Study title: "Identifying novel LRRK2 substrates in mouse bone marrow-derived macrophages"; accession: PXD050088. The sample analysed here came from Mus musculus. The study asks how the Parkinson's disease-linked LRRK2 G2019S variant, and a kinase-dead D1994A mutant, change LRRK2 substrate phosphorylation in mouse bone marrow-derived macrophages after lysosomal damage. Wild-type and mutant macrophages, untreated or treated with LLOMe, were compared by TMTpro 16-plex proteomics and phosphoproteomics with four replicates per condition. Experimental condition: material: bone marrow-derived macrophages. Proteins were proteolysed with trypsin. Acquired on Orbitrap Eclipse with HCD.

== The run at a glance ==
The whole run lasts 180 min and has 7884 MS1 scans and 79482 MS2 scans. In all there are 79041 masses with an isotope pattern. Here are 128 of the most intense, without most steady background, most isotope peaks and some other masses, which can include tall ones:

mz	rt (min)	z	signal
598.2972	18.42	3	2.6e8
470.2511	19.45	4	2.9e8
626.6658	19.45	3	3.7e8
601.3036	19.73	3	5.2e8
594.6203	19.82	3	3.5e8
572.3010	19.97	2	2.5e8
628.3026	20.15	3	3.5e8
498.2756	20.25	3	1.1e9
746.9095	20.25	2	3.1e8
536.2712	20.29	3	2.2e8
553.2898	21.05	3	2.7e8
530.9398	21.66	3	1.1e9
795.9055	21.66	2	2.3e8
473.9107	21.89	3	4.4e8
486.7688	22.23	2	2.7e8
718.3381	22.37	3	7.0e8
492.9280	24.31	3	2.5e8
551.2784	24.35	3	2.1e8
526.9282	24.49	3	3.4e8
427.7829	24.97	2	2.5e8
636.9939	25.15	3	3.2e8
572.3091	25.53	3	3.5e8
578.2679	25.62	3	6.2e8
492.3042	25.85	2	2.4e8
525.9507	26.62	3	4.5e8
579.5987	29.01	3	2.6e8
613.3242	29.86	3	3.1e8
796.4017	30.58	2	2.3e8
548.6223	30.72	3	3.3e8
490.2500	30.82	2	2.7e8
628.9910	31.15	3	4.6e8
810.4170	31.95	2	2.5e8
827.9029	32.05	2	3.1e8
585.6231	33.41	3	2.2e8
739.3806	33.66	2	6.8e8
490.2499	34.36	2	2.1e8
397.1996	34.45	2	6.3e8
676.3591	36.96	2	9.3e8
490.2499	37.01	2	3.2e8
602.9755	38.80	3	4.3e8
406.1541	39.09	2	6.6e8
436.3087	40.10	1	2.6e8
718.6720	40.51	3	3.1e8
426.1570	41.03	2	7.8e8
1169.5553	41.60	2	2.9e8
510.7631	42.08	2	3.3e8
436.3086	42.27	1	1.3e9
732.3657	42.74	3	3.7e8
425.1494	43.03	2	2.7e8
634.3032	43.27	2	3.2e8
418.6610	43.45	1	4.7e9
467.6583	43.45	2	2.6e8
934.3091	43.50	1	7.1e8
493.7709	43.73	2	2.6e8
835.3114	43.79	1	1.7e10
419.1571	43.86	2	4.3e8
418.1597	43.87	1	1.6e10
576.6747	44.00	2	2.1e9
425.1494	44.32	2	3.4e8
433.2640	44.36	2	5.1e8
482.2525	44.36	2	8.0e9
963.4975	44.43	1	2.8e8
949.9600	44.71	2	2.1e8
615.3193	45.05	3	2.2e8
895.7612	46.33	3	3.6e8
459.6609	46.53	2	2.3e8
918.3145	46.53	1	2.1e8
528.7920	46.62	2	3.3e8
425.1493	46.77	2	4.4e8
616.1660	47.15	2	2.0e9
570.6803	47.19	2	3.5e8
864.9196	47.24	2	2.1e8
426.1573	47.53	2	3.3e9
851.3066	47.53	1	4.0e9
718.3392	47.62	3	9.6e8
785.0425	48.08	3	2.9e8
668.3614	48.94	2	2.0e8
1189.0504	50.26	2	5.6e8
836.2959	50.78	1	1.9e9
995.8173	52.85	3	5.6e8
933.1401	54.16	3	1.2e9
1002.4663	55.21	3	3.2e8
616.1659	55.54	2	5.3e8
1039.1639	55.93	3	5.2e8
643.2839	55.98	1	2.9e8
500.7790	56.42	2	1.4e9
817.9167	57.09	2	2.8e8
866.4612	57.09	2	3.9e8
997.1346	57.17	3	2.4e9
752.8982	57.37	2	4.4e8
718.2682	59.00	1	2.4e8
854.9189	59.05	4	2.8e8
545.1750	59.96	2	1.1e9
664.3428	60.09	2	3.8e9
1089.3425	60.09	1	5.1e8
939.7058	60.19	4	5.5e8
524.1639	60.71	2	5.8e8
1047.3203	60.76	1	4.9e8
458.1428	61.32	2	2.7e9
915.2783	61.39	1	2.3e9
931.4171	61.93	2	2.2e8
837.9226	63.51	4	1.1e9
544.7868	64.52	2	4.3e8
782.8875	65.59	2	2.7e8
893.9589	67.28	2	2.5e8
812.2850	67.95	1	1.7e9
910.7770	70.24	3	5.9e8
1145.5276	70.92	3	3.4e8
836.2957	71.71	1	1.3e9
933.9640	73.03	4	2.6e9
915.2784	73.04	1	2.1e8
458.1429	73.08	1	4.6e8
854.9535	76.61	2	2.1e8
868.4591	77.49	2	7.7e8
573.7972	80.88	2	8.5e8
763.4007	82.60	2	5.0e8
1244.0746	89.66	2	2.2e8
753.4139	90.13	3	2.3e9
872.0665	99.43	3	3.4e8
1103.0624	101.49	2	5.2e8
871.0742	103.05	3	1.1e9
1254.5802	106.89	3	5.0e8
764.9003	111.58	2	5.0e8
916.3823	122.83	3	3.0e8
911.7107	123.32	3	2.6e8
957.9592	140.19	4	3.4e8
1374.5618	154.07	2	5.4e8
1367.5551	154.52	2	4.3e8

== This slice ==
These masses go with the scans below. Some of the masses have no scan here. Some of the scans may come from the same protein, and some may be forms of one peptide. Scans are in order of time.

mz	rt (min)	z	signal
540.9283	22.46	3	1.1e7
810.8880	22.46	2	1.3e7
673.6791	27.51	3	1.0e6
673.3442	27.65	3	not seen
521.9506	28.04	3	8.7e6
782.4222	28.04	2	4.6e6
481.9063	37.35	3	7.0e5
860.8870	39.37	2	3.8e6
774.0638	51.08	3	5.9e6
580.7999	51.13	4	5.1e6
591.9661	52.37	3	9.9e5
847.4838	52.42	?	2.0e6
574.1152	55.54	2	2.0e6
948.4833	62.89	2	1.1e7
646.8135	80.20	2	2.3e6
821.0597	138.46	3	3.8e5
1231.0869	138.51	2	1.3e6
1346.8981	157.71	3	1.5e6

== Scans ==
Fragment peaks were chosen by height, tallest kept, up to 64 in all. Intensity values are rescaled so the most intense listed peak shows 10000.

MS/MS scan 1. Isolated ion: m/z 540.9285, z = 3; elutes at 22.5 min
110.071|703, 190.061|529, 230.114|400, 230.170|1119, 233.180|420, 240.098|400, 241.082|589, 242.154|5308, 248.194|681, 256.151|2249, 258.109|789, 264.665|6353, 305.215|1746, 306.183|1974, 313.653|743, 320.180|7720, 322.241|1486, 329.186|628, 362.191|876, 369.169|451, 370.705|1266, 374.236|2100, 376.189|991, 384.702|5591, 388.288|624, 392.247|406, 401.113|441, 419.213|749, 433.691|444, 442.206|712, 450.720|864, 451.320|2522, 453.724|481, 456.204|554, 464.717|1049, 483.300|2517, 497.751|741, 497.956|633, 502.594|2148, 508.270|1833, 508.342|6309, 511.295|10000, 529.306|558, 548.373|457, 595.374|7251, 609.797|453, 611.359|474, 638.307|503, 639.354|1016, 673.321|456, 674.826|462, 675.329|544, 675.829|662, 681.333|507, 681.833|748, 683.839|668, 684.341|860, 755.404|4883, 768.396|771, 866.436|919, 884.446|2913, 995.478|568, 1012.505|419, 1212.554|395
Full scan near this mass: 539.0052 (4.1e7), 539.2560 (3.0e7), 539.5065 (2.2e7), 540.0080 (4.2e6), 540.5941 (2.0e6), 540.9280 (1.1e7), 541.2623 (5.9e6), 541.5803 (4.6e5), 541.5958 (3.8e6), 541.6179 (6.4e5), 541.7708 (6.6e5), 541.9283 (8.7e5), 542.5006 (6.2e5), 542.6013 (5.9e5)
Peaks accounted for:
  110.071 Imm-H
  230.114 internal-QE-CO
  240.098 internal-QE-H2O
  256.151 b2-H3PO4(2+)
  258.109 internal-QE
  305.215 tag ion
  320.180 b3-H3PO4(2+)
  369.169 b3(2+)
  384.702 b4-H3PO4(2+)
  433.691 b4(2+)
  451.320 y1
  464.717 b5-H3PO4(2+)
  497.751 y6-H2O(2+)
  508.270 precursor-H3PO4(3+)
  508.342 y2
  511.295 b2-H3PO4
  595.374 y3
  639.354 b3-H3PO4
  755.404 y4
  768.396 b4-H3PO4
  866.436 y5-H2O
  884.446 y5
  995.478 y6-NH3
  1012.505 y6
Possible sequences:
* (+304.21)-S(+79.97)HQEC(+57.02)SGK(+304.21): 99%
Source protein: RAS guanyl-releasing protein 4 (Rasgrp4, Q8BTM9)

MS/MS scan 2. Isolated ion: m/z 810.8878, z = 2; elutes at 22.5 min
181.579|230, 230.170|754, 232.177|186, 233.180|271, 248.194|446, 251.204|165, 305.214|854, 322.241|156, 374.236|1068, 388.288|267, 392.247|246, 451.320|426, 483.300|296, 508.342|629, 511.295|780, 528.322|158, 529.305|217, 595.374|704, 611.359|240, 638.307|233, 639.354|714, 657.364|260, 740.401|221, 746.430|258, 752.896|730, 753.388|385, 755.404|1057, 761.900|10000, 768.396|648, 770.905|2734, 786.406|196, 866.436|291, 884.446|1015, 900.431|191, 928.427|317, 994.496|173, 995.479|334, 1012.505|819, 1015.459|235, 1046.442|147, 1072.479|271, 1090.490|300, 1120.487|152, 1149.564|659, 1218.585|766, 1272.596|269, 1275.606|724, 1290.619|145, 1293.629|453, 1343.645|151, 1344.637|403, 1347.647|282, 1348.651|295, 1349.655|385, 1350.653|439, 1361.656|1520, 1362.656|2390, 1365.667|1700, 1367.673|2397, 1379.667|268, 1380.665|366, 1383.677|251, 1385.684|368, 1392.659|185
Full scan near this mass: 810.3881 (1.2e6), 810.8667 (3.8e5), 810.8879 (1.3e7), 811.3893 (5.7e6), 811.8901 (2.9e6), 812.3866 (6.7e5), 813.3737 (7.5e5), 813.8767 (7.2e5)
Same neutral mass as scan 1, in a different charge state and at about the same time. The peaks in common include scan 1's y1, y2, y3, y4, y5 and y6.
Peaks accounted for:
  305.214 tag ion
  451.320 y1
  508.342 y2
  511.295 b2-H3PO4
  595.374 y3
  639.354 b3-H3PO4
  755.404 y4
  761.900 precursor-H3PO4(2+)
  768.396 b4-H3PO4
  866.436 y5-H2O
  884.446 y5
  928.427 b5-H3PO4
  994.496 y6-H2O
  995.479 y6-NH3
  1012.505 y6
  1015.459 b6-H3PO4
  1072.479 b7-H3PO4
  1149.564 y7
Possible sequences:
* (+304.21)-S(+79.97)HQEC(+57.02)SGK(+304.21): 99%
Source protein: RAS guanyl-releasing protein 4 (Rasgrp4, Q8BTM9)

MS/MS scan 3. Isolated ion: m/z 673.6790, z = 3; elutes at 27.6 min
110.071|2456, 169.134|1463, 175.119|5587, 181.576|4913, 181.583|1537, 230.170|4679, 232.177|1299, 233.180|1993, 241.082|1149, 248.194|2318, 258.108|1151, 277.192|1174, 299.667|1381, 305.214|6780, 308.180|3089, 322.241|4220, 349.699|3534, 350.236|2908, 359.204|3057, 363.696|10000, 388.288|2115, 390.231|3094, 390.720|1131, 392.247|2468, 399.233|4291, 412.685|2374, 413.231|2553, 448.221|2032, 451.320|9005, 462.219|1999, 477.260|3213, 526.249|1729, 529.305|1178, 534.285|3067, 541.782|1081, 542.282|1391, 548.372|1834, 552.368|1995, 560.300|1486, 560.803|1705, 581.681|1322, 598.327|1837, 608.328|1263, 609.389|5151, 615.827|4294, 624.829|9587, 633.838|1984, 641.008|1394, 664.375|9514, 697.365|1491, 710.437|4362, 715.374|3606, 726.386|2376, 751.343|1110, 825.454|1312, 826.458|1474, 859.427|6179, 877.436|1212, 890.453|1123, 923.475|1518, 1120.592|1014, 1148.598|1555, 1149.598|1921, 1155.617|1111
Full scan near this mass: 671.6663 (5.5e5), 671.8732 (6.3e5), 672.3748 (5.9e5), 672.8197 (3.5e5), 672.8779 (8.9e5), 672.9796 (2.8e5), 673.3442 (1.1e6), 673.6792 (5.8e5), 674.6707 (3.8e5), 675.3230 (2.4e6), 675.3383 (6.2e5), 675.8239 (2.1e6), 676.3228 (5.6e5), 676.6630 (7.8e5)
Peaks accounted for:
  110.071 Imm-H
  299.667 b3-H3PO4(2+)
  305.214 tag ion
  363.696 b4-H3PO4(2+)
  392.247 b1
  412.685 b4(2+)
  413.231 b5-H3PO4(2+)
  451.320 y1
  462.219 b5(2+)
  477.260 b6-H3PO4(2+)
  526.249 b6(2+)
  529.305 b2
  541.782 b7-H3PO4(2+)
  542.282 b7-H3PO4(2+) M+1
  552.368 y2
  598.327 b3-H3PO4
  609.389 y3
  710.437 y4
  726.386 b4-H3PO4
  825.454 b5-H3PO4
  826.458 b5-H3PO4 M+1
Possible sequences:
* (+304.21)-SHS(+79.97)QVQEQTGTK(+304.21) at M+1: 99%
Source protein: RNA polymerase II-associated protein 1 (Rpap1, Q80TE0)

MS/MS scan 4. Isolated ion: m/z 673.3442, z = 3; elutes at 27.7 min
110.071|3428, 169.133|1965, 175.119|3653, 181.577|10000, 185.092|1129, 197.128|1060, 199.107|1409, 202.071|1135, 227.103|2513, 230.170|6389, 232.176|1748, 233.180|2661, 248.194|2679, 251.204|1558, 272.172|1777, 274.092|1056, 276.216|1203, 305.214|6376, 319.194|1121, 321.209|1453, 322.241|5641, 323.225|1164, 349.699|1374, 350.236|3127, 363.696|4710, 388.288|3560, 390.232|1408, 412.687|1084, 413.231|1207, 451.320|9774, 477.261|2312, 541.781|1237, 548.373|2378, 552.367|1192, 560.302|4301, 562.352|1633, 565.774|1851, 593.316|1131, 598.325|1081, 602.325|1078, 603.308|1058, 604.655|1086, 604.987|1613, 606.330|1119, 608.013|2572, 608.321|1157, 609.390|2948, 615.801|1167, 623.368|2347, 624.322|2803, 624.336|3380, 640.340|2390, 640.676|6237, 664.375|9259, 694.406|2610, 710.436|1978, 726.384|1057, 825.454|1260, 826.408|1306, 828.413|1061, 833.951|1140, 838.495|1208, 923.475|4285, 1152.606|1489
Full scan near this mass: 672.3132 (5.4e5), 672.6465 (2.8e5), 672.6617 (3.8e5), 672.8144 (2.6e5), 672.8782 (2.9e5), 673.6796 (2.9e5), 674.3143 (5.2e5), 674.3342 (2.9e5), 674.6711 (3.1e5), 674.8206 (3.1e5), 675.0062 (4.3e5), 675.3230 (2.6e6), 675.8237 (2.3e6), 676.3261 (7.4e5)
Peaks accounted for:
  110.071 Imm-H
  305.214 tag ion
  363.696 b4-H3PO4(2+)
  412.687 b4(2+)
  413.231 b5-H3PO4(2+)
  451.320 y1
  477.261 b6-H3PO4(2+)
  541.781 b7-H3PO4(2+)
  552.367 y2
  598.325 b3-H3PO4
  609.390 y3
  710.436 y4
  726.384 b4-H3PO4
  825.454 b5-H3PO4
  838.495 y5
Possible sequences:
* (+304.21)-SHS(+79.97)QVQEQTGTK(+304.21): 50%
* (+304.21)-S(+79.97)HSQVQEQTGTK(+304.21): 45%
These differ only in where the modification sits.
Source protein: RNA polymerase II-associated protein 1 (Rpap1, Q80TE0)

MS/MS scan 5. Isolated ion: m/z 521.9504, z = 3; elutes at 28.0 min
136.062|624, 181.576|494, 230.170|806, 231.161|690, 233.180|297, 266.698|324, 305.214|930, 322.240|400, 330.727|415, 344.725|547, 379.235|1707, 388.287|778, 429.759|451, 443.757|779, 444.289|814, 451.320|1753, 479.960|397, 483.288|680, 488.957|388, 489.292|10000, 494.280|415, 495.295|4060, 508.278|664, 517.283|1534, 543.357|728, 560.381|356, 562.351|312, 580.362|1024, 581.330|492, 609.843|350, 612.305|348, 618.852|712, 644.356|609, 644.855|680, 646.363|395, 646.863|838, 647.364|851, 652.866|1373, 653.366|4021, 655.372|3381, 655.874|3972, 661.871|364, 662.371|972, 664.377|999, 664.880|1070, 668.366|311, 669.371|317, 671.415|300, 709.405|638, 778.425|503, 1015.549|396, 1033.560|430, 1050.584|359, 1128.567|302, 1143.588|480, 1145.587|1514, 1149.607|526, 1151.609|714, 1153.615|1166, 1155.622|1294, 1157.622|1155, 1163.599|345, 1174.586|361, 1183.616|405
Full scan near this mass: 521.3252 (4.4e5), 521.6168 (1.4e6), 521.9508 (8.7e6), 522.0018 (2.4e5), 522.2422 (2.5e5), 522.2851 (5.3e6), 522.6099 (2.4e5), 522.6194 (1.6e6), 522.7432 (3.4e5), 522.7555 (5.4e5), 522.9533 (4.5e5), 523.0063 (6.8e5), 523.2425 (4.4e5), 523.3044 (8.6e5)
Peaks accounted for:
  231.161 b1(2+)
  305.214 tag ion
  344.725 b3(2+)
  379.235 b4-H3PO4(2+)
  443.757 b5-H3PO4(2+)
  451.320 y1
  489.292 precursor-H3PO4(3+)
  508.278 b6-H3PO4(2+)
  543.357 b2-NH3
  560.381 b2
  562.351 y2-H2O
  580.362 y2
  671.415 b3-NH3
  709.405 y3
  778.425 y4-H3PO4
  1015.549 b6-H3PO4
Possible sequences:
* (+304.21)-RVQS(+79.97)EEK(+304.21): 99%
Source protein: Microtubule-associated serine/threonine-protein kinase 4 (Mast4, Q811L6)

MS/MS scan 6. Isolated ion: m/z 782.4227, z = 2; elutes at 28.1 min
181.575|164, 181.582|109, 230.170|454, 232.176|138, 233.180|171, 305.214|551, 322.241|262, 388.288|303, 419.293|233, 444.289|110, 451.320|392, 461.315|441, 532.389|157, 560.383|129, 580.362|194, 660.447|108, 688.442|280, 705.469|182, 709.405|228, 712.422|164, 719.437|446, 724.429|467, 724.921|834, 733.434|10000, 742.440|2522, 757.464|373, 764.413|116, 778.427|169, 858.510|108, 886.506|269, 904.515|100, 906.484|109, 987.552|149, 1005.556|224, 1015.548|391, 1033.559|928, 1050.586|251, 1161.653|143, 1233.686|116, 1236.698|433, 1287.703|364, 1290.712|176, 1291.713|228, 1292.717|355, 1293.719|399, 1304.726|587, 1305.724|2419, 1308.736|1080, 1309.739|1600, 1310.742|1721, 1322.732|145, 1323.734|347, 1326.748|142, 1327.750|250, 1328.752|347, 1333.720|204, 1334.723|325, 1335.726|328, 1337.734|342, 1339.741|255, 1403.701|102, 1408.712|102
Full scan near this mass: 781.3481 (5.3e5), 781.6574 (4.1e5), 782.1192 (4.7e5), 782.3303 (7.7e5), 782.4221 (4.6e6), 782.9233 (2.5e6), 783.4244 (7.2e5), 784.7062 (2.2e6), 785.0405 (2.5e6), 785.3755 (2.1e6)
Same neutral mass as scan 5, at another charge and at about the same time. Recurring here: scan 5's b2, y1, y2 and y3.
Peaks accounted for:
  305.214 tag ion
  451.320 y1
  461.315 b1
  532.389 a2
  560.383 b2
  580.362 y2
  660.447 a3
  688.442 b3
  709.405 y3
  733.434 precursor-H3PO4(2+)
  757.464 b4-H3PO4
  778.427 y4-H3PO4
  886.506 b5-H3PO4
  906.484 y5-H3PO4
  1005.556 y6-H3PO4
  1015.548 b6-H3PO4
Possible sequences:
* (+304.21)-RVQS(+79.97)EEK(+304.21): 99%
Source protein: Microtubule-associated serine/threonine-protein kinase 4 (Mast4, Q811L6)

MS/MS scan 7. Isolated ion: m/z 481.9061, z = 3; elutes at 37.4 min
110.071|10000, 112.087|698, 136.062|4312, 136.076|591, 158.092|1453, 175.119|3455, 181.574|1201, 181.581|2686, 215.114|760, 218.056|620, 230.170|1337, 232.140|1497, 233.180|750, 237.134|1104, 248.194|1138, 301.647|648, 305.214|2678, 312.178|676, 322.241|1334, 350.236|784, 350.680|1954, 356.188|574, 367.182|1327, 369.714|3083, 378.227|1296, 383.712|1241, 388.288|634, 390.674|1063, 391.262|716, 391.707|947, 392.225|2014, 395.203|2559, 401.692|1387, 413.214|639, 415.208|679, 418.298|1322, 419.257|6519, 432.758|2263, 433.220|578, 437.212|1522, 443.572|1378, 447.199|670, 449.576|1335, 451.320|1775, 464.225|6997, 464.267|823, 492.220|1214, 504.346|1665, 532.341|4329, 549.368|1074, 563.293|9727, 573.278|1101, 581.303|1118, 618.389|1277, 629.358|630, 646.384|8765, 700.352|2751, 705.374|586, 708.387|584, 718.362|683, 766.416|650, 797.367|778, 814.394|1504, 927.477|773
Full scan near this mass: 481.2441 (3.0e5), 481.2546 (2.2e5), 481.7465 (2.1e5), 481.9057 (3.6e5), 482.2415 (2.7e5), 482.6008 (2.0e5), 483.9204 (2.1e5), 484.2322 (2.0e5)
Peaks accounted for:
  110.071 Imm-H
  112.087 Imm-R-NH3
  136.076 Imm-Y
  158.092 y1-NH3
  175.119 y1
  215.114 y2-NH3
  232.140 y2
  237.134 internal-HV
  305.214 tag ion
  350.680 y6-H3PO4(2+)
  383.712 b4-NH3(2+)
  391.262 a1
  392.225 b4(2+)
  395.203 y3
  419.257 b1
  432.758 b5-H2O(2+)
  464.225 y4-H3PO4
  504.346 a2
  532.341 b2
  563.293 y5-H3PO4
  618.389 a3
  629.358 b3-NH3
  646.384 b3
  700.352 y6-H3PO4
  766.416 b4-NH3
  814.394 y7-H3PO4
  927.477 y8-H3PO4
Possible sequences:
* (+304.21)-NLNHVS(+79.97)YGR: 99%
Source protein: Glutamate dehydrogenase 1, mitochondrial (Glud1, P26443)

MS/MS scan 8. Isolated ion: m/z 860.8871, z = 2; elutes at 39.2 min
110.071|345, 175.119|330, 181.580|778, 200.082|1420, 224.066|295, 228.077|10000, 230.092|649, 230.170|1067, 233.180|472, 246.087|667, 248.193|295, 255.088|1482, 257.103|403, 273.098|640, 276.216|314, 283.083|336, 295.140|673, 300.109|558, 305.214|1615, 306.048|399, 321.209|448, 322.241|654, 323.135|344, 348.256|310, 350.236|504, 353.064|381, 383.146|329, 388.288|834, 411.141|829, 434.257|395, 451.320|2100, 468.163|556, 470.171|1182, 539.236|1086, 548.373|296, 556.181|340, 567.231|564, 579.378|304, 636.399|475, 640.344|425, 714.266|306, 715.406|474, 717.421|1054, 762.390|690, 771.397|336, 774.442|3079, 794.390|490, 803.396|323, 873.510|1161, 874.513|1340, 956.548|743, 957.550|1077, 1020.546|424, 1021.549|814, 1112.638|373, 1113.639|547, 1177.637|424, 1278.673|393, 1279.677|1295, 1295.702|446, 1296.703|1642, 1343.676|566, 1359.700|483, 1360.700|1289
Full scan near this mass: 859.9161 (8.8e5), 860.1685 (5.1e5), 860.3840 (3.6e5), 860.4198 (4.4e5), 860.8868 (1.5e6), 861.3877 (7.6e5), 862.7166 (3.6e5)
Peaks accounted for: no assignments
Possible sequences: no reliable match

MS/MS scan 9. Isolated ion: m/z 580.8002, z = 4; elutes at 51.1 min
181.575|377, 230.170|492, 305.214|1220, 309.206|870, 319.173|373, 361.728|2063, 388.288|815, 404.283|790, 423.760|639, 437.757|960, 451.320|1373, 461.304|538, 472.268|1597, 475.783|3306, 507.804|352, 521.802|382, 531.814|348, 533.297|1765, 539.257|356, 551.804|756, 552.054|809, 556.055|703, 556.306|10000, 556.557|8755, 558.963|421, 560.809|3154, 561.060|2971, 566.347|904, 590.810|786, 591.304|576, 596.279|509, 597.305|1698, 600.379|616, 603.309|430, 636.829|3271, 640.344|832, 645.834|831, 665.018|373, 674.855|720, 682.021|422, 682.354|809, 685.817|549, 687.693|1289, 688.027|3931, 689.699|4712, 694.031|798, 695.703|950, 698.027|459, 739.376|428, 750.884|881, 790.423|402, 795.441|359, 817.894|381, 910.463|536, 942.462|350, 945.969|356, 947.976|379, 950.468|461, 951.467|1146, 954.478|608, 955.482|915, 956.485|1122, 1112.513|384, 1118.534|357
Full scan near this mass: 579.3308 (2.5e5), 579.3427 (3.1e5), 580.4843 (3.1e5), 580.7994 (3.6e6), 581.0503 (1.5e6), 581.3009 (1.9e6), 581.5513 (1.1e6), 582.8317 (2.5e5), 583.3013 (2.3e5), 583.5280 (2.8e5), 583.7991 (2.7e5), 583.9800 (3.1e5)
Peaks accounted for:
  305.214 tag ion
  309.206 b3(2+)
  361.728 y3(2+)
  404.283 b1
  437.757 b5(2+)
  451.320 y1
  461.304 b2
  472.268 b6-H3PO4(2+)
  475.783 y5(2+)
  521.802 b7-H3PO4(2+)
  533.297 y6(2+)
  556.306 precursor-H3PO4(4+)
  556.557 precursor-H3PO4(4+) M+1
  566.347 y2
  590.810 y7(2+)
  600.379 b3-NH3
  636.829 b9-H3PO4(2+)
  640.344 y8(2+)
  674.855 y9-H3PO4(2+)
  685.817 b9(2+)
  739.376 y10-H3PO4(2+)
  750.884 b11-H3PO4(2+)
Possible sequences:
* (+304.21)-VGRQES(+79.97)VDDLDRDK(+304.21): 99%
Source protein: Microtubule-associated serine/threonine-protein kinase 4 (Mast4, Q811L6)

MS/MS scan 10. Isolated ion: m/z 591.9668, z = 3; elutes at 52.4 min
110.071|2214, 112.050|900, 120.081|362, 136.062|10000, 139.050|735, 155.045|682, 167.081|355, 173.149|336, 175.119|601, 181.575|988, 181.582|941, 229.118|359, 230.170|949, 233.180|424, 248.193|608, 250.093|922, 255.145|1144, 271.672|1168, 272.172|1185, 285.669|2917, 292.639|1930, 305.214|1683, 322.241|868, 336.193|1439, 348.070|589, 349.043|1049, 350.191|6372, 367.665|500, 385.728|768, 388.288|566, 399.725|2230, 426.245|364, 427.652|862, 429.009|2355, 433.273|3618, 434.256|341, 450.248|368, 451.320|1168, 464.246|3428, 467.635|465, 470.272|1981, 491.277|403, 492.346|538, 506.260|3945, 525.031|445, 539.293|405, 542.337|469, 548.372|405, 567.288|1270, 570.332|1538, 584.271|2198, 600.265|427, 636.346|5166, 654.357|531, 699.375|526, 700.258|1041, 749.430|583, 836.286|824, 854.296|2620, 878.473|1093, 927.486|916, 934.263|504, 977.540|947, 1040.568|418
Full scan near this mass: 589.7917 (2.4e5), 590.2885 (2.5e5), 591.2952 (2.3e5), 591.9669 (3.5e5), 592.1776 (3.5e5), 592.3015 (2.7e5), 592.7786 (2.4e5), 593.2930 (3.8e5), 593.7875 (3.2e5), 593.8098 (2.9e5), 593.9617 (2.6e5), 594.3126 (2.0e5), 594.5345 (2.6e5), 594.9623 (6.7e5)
Peaks accounted for:
  110.071 Imm-H
  175.119 y1
  229.118 internal-EV
  255.145 y2-NH3
  272.172 y2
  285.669 b2(2+)
  305.214 tag ion
  350.191 b3(2+)
  367.665 y6(2+)
  399.725 b4(2+)
  433.273 b1
  464.246 b5(2+)
  470.272 y4
  539.293 y5-H3PO4
  542.337 a2
  570.332 b2
  636.346 y6-H3PO4
  699.375 b3
  749.430 y7-H3PO4
  878.473 y8-H3PO4
  927.486 b5
  977.540 y9-H3PO4
  1040.568 b6
Possible sequences:
* (+304.21)-QHEVEIPS(+79.97)PTPR: 99%
Source protein: 3',5'-cyclic-AMP phosphodiesterase 4A (Pde4a, O89084)

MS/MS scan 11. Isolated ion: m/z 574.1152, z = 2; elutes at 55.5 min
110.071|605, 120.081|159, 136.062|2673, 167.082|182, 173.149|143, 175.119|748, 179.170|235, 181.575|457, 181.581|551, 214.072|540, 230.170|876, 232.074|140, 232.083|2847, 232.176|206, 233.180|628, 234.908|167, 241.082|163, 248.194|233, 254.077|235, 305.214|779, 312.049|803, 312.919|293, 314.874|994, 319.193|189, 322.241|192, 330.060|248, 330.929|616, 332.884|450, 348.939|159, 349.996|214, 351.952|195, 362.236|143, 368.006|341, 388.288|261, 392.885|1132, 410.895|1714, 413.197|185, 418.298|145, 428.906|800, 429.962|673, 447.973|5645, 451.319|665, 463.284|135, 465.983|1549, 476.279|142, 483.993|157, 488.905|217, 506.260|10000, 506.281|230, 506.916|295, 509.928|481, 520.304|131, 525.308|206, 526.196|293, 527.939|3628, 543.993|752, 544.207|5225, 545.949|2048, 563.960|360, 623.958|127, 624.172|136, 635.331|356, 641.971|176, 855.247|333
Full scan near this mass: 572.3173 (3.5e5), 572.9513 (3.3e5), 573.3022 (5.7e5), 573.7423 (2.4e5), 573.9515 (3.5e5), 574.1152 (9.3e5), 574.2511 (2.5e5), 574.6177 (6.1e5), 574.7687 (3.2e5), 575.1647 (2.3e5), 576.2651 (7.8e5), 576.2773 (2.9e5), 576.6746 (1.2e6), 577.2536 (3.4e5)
Peaks accounted for: no assignments
Possible sequences: no confident match

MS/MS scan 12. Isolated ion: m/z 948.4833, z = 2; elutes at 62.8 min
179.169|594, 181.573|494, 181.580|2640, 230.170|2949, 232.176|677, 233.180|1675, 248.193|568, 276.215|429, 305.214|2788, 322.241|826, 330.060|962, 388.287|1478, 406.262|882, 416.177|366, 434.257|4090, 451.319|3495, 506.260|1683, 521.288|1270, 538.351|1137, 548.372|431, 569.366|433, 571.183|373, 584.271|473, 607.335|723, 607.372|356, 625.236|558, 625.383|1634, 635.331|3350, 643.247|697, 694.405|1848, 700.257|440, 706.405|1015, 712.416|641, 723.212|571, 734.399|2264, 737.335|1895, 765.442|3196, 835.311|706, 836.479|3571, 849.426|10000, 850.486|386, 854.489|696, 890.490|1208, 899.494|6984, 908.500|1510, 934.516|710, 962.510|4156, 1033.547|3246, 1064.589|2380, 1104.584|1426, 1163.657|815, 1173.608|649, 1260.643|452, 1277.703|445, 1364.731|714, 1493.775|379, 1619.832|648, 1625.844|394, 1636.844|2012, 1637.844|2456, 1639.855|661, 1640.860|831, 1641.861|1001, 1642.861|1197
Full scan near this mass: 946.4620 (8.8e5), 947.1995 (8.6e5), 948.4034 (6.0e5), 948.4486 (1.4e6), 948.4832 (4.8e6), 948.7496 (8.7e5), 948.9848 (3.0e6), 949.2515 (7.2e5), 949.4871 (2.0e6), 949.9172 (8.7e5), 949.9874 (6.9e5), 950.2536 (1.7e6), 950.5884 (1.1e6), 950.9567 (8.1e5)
Peaks accounted for:
  305.214 tag ion
  406.262 a1
  416.177 internal-SNVD
  434.257 b1
  451.319 y1
  521.288 b2
  538.351 y2
  607.335 a3
  607.372 y3-H2O
  625.383 y3
  635.331 b3
  694.405 y4-H3PO4
  706.405 a4
  734.399 b4
  765.442 y5-H3PO4
  836.479 y6-H3PO4
  849.426 b5
  899.494 precursor-H3PO4(2+)
  934.516 a6
  962.510 b6
  1033.547 b7
  1064.589 y8-H3PO4
  1104.584 b8
  1163.657 y9-H3PO4
  1173.608 b9-H3PO4
  1260.643 b10-H3PO4
  1277.703 y10-H3PO4
  1364.731 y11-H3PO4
Possible sequences:
* (+304.21)-ESNVDIAAS(+79.97)SSK(+304.21): 98%
Source protein: Glucose-6-phosphate exchanger SLC37A2 (Slc37a2, Q9WU81)

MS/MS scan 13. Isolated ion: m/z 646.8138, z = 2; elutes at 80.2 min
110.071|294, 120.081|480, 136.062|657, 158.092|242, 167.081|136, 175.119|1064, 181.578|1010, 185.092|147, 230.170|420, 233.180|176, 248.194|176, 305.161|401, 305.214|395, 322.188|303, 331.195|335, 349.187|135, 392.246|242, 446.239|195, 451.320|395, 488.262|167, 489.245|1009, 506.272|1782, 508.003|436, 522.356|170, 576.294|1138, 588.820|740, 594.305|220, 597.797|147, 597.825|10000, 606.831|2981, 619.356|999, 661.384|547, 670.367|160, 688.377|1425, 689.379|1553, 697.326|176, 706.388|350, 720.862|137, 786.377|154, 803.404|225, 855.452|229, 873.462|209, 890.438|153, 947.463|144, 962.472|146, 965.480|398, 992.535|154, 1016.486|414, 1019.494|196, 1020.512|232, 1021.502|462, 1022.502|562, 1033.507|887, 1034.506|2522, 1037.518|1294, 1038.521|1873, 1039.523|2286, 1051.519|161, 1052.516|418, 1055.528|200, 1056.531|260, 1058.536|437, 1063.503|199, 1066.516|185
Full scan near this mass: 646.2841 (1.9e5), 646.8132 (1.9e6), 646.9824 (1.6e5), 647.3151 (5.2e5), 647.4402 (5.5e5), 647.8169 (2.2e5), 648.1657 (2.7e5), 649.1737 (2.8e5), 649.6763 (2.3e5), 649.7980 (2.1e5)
Peaks accounted for:
  120.081 Imm-F
  158.092 y1-NH3
  167.081 internal-PS-H2O
  175.119 y1
  185.092 internal-PS
  305.161 y2-NH3
  305.214 tag ion
  322.188 y2
  392.246 b1
  488.262 y4-H2O
  489.245 y4-NH3
  506.272 y4
  576.294 b3-H3PO4
  597.825 precursor-H3PO4(2+)
  619.356 y5
  688.377 y6-H3PO4
  689.379 b4-H3PO4
  803.404 y7-H3PO4
  873.462 b6-H3PO4
Possible sequences:
* (+304.21)-SDS(+79.97)LPSFR: 98%
Source protein: Microtubule-associated serine/threonine-protein kinase 4 (Mast4, Q811L6)

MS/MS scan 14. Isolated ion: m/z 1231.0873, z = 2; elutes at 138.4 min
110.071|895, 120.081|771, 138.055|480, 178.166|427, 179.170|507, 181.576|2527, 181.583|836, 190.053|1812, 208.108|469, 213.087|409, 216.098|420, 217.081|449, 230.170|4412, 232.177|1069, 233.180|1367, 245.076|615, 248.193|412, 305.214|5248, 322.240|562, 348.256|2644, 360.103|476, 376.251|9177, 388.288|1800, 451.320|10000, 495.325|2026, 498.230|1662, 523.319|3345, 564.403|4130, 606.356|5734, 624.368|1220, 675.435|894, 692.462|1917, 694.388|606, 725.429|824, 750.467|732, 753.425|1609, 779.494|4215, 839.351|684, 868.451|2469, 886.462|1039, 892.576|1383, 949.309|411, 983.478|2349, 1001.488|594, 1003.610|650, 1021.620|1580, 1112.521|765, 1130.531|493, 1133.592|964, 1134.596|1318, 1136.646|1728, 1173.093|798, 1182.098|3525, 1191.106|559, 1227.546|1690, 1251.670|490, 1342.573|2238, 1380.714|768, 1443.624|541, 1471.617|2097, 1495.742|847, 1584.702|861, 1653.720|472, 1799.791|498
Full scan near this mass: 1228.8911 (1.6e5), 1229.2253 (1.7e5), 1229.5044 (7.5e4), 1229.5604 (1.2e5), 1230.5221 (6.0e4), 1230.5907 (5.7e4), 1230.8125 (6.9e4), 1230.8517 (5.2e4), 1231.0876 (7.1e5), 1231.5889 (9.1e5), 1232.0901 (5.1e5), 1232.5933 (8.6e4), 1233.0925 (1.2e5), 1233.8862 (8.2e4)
Peaks accounted for:
  120.081 Imm-F
  216.098 internal-SQ
  217.081 internal-DE-CO
  245.076 internal-DE
  305.214 tag ion
  348.256 a1
  360.103 internal-DDE
  376.251 b1
  451.320 y1
  495.325 a2
  523.319 b2
  564.403 y2
  606.356 b3-H3PO4
  675.435 y3-NH3
  692.462 y3
  753.425 b4-H3PO4
  779.494 y4
  868.451 b5-H3PO4
  892.576 y5
  983.478 b6-H3PO4
  1003.610 y6-H2O
  1021.620 y6
  1112.521 b7-H3PO4
  1136.646 y7
  1182.098 precursor-H3PO4(2+)
  1227.546 b8-H3PO4
  1251.670 y8
  1342.573 b9-H3PO4
  1380.714 y9
  1471.617 b10-H3PO4
  1495.742 y10
  1584.702 b11-H3PO4
  1799.791 b13-H3PO4
Possible sequences:
* (+304.21)-AFT(+79.97)FDDEDDELSQLK(+304.21): 99%
Source protein: Spermatogenesis-defective protein 39 homolog (Vipas39, Q8BGQ1)

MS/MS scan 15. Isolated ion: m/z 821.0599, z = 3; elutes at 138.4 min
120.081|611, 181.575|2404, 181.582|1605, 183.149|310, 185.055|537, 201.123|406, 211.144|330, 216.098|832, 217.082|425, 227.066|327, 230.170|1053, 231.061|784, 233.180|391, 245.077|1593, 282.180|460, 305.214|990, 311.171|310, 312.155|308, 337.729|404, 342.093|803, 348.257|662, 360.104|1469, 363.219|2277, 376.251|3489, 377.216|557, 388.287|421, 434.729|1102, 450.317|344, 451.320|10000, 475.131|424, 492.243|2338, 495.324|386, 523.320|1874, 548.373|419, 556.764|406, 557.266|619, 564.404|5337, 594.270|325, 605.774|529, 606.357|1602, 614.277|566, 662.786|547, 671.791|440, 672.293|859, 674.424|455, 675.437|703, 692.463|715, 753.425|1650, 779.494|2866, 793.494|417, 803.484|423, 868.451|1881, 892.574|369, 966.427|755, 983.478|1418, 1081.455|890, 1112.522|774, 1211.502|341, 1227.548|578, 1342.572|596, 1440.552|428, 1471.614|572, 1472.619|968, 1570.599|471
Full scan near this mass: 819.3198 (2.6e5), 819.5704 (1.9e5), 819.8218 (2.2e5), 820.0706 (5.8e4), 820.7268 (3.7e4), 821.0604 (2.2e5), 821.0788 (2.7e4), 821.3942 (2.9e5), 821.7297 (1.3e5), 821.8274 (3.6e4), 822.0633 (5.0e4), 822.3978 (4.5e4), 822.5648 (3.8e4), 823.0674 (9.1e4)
Same neutral mass as scan 14, in a different charge state and at about the same time. The peaks in common include scan 14's b1, b2, y1, y2, y3, y4 and y5.
Peaks accounted for:
  120.081 Imm-F
  201.123 internal-LS
  216.098 internal-SQ
  217.082 internal-DE-CO
  227.066 internal-DE-H2O
  231.061 internal-DD
  245.077 internal-DE
  305.214 tag ion
  342.093 internal-DDE-H2O
  348.257 a1
  360.104 internal-DDE
  376.251 b1
  451.320 y1
  475.131 internal-DDED
  495.324 a2
  523.320 b2
  564.404 y2
  606.357 b3-H3PO4
  675.437 y3-NH3
  692.463 y3
  753.425 b4-H3PO4
  779.494 y4
  868.451 b5-H3PO4
  892.574 y5
  966.427 b5
  983.478 b6-H3PO4
  1081.455 b6
  1112.522 b7-H3PO4
  1227.548 b8-H3PO4
  1342.572 b9-H3PO4
  1440.552 b9
  1471.614 b10-H3PO4
  1472.619 b10-H3PO4 M+1
Possible sequences:
* (+304.21)-AFT(+79.97)FDDEDDELSQLK(+304.21): 99%
Source protein: Spermatogenesis-defective protein 39 homolog (Vipas39, Q8BGQ1)

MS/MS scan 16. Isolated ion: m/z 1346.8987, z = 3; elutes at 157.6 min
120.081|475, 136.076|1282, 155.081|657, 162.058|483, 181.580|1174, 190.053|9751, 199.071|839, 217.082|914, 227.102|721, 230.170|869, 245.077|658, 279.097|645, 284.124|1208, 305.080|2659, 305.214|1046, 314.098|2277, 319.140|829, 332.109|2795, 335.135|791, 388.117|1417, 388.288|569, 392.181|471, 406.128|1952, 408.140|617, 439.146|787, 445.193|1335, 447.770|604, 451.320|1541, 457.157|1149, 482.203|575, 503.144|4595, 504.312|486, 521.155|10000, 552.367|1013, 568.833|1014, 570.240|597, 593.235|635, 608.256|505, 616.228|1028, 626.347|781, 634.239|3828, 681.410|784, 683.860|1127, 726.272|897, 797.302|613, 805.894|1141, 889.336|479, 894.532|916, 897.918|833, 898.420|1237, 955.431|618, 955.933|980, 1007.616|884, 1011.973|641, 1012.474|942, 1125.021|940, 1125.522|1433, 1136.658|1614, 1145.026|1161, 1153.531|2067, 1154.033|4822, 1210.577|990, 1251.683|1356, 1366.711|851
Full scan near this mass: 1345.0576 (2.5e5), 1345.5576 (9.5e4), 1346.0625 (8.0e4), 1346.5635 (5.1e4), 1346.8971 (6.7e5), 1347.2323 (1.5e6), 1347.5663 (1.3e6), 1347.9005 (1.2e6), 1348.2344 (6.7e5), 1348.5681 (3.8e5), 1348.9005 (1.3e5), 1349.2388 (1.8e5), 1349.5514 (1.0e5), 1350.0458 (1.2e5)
Peaks accounted for:
  120.081 Imm-F
  136.076 Imm-Y
  155.081 internal-GP
  162.058 a1
  190.053 b1
  199.071 internal-DT-H2O
  217.082 internal-DT
  227.102 internal-PE
  245.077 internal-DE
  279.097 internal-YD
  284.124 internal-GPE
  305.080 b2
  305.214 tag ion
  314.098 internal-DTD-H2O
  319.140 internal-FGN
  332.109 internal-DTD
  335.135 internal-GNY
  388.117 b3-H2O
  392.181 internal-DLY
  406.128 b3
  408.140 internal-YDE
  445.193 internal-DTDL
  447.770 y5(2+)
  451.320 y1
  457.157 b4-CH4SO
  482.203 internal-FGNY
  503.144 b4-H2O
  504.312 y6(2+)
  521.155 b4
  552.367 y2
  568.833 y7(2+)
  570.240 b5-CH4SO
  616.228 b5-H2O
  626.347 y8(2+)
  634.239 b5
  681.410 y3
  683.860 y9(2+)
  797.302 b6
  805.894 y11(2+)
  894.532 y5
  897.918 y13-H3PO4(2+)
  898.420 y13-H3PO4(2+) M+1
  955.431 y14-H3PO4(2+)
  955.933 y14-H3PO4(2+) M+1
  1007.616 y6
  1011.973 y15-H3PO4(2+)
  1012.474 y15-H3PO4(2+) M+1
  1125.021 y17-H3PO4(2+)
  1125.522 y17-H3PO4(2+) M+1
  1136.658 y7
  1153.531 y18-H3PO4(2+)
  1154.033 y18-H3PO4(2+) M+1
  1251.683 y8
  1366.711 y9
Possible sequences:
* (+42.01)-M(+15.99)DTDLYDEFGNYIGPELDS(+79.97)DEDDDELGRETK(+304.21): 99%
Source protein: 116 kDa U5 small nuclear ribonucleoprotein component (Eftud2, O08810)

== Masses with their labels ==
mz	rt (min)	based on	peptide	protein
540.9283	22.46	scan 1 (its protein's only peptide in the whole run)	(+304.21)-S(+79.97)HQEC(+57.02)SGK(+304.21)	Rasgrp4 (rests on one peptide)
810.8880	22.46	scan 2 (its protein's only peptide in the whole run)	(+304.21)-S(+79.97)HQEC(+57.02)SGK(+304.21)	Rasgrp4 (rests on one peptide)
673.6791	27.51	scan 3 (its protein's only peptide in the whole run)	(+304.21)-SHS(+79.97)QVQEQTGTK(+304.21) at M+1	Rpap1 (rests on one peptide)
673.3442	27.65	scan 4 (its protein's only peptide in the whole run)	(+304.21)-SHS(+79.97)QVQEQTGTK(+304.21) (site uncertain)	Rpap1 (rests on one peptide)
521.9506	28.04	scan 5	(+304.21)-RVQS(+79.97)EEK(+304.21)	Mast4
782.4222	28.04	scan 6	(+304.21)-RVQS(+79.97)EEK(+304.21)	Mast4
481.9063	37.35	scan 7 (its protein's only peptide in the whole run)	(+304.21)-NLNHVS(+79.97)YGR	Glud1 (rests on one peptide)
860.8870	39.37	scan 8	unknown	-
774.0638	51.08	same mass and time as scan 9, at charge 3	(+304.21)-VGRQES(+79.97)VDDLDRDK(+304.21)	Mast4
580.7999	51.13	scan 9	(+304.21)-VGRQES(+79.97)VDDLDRDK(+304.21)	Mast4
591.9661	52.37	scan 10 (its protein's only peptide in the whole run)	(+304.21)-QHEVEIPS(+79.97)PTPR	Pde4a (rests on one peptide)
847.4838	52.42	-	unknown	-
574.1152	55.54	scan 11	unknown	-
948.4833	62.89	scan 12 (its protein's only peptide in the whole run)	(+304.21)-ESNVDIAAS(+79.97)SSK(+304.21)	Slc37a2 (rests on one peptide)
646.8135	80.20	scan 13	(+304.21)-SDS(+79.97)LPSFR	Mast4
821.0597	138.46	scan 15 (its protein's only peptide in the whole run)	(+304.21)-AFT(+79.97)FDDEDDELSQLK(+304.21)	Vipas39 (rests on one peptide)
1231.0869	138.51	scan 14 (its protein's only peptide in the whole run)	(+304.21)-AFT(+79.97)FDDEDDELSQLK(+304.21)	Vipas39 (rests on one peptide)
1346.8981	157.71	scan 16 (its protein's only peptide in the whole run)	(+42.01)-M(+15.99)DTDLYDEFGNYIGPELDS(+79.97)DEDDDELGRETK(+304.21)	Eftud2 (rests on one peptide)

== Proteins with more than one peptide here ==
- Scans 5, 6, 9 and 13: 3 peptides of Microtubule-associated serine/threonine-protein kinase 4 (Mast4, Q811L6). These scans cover residues 1441-1447, 1516-1529 and 2515-2522 of its 2618 residues.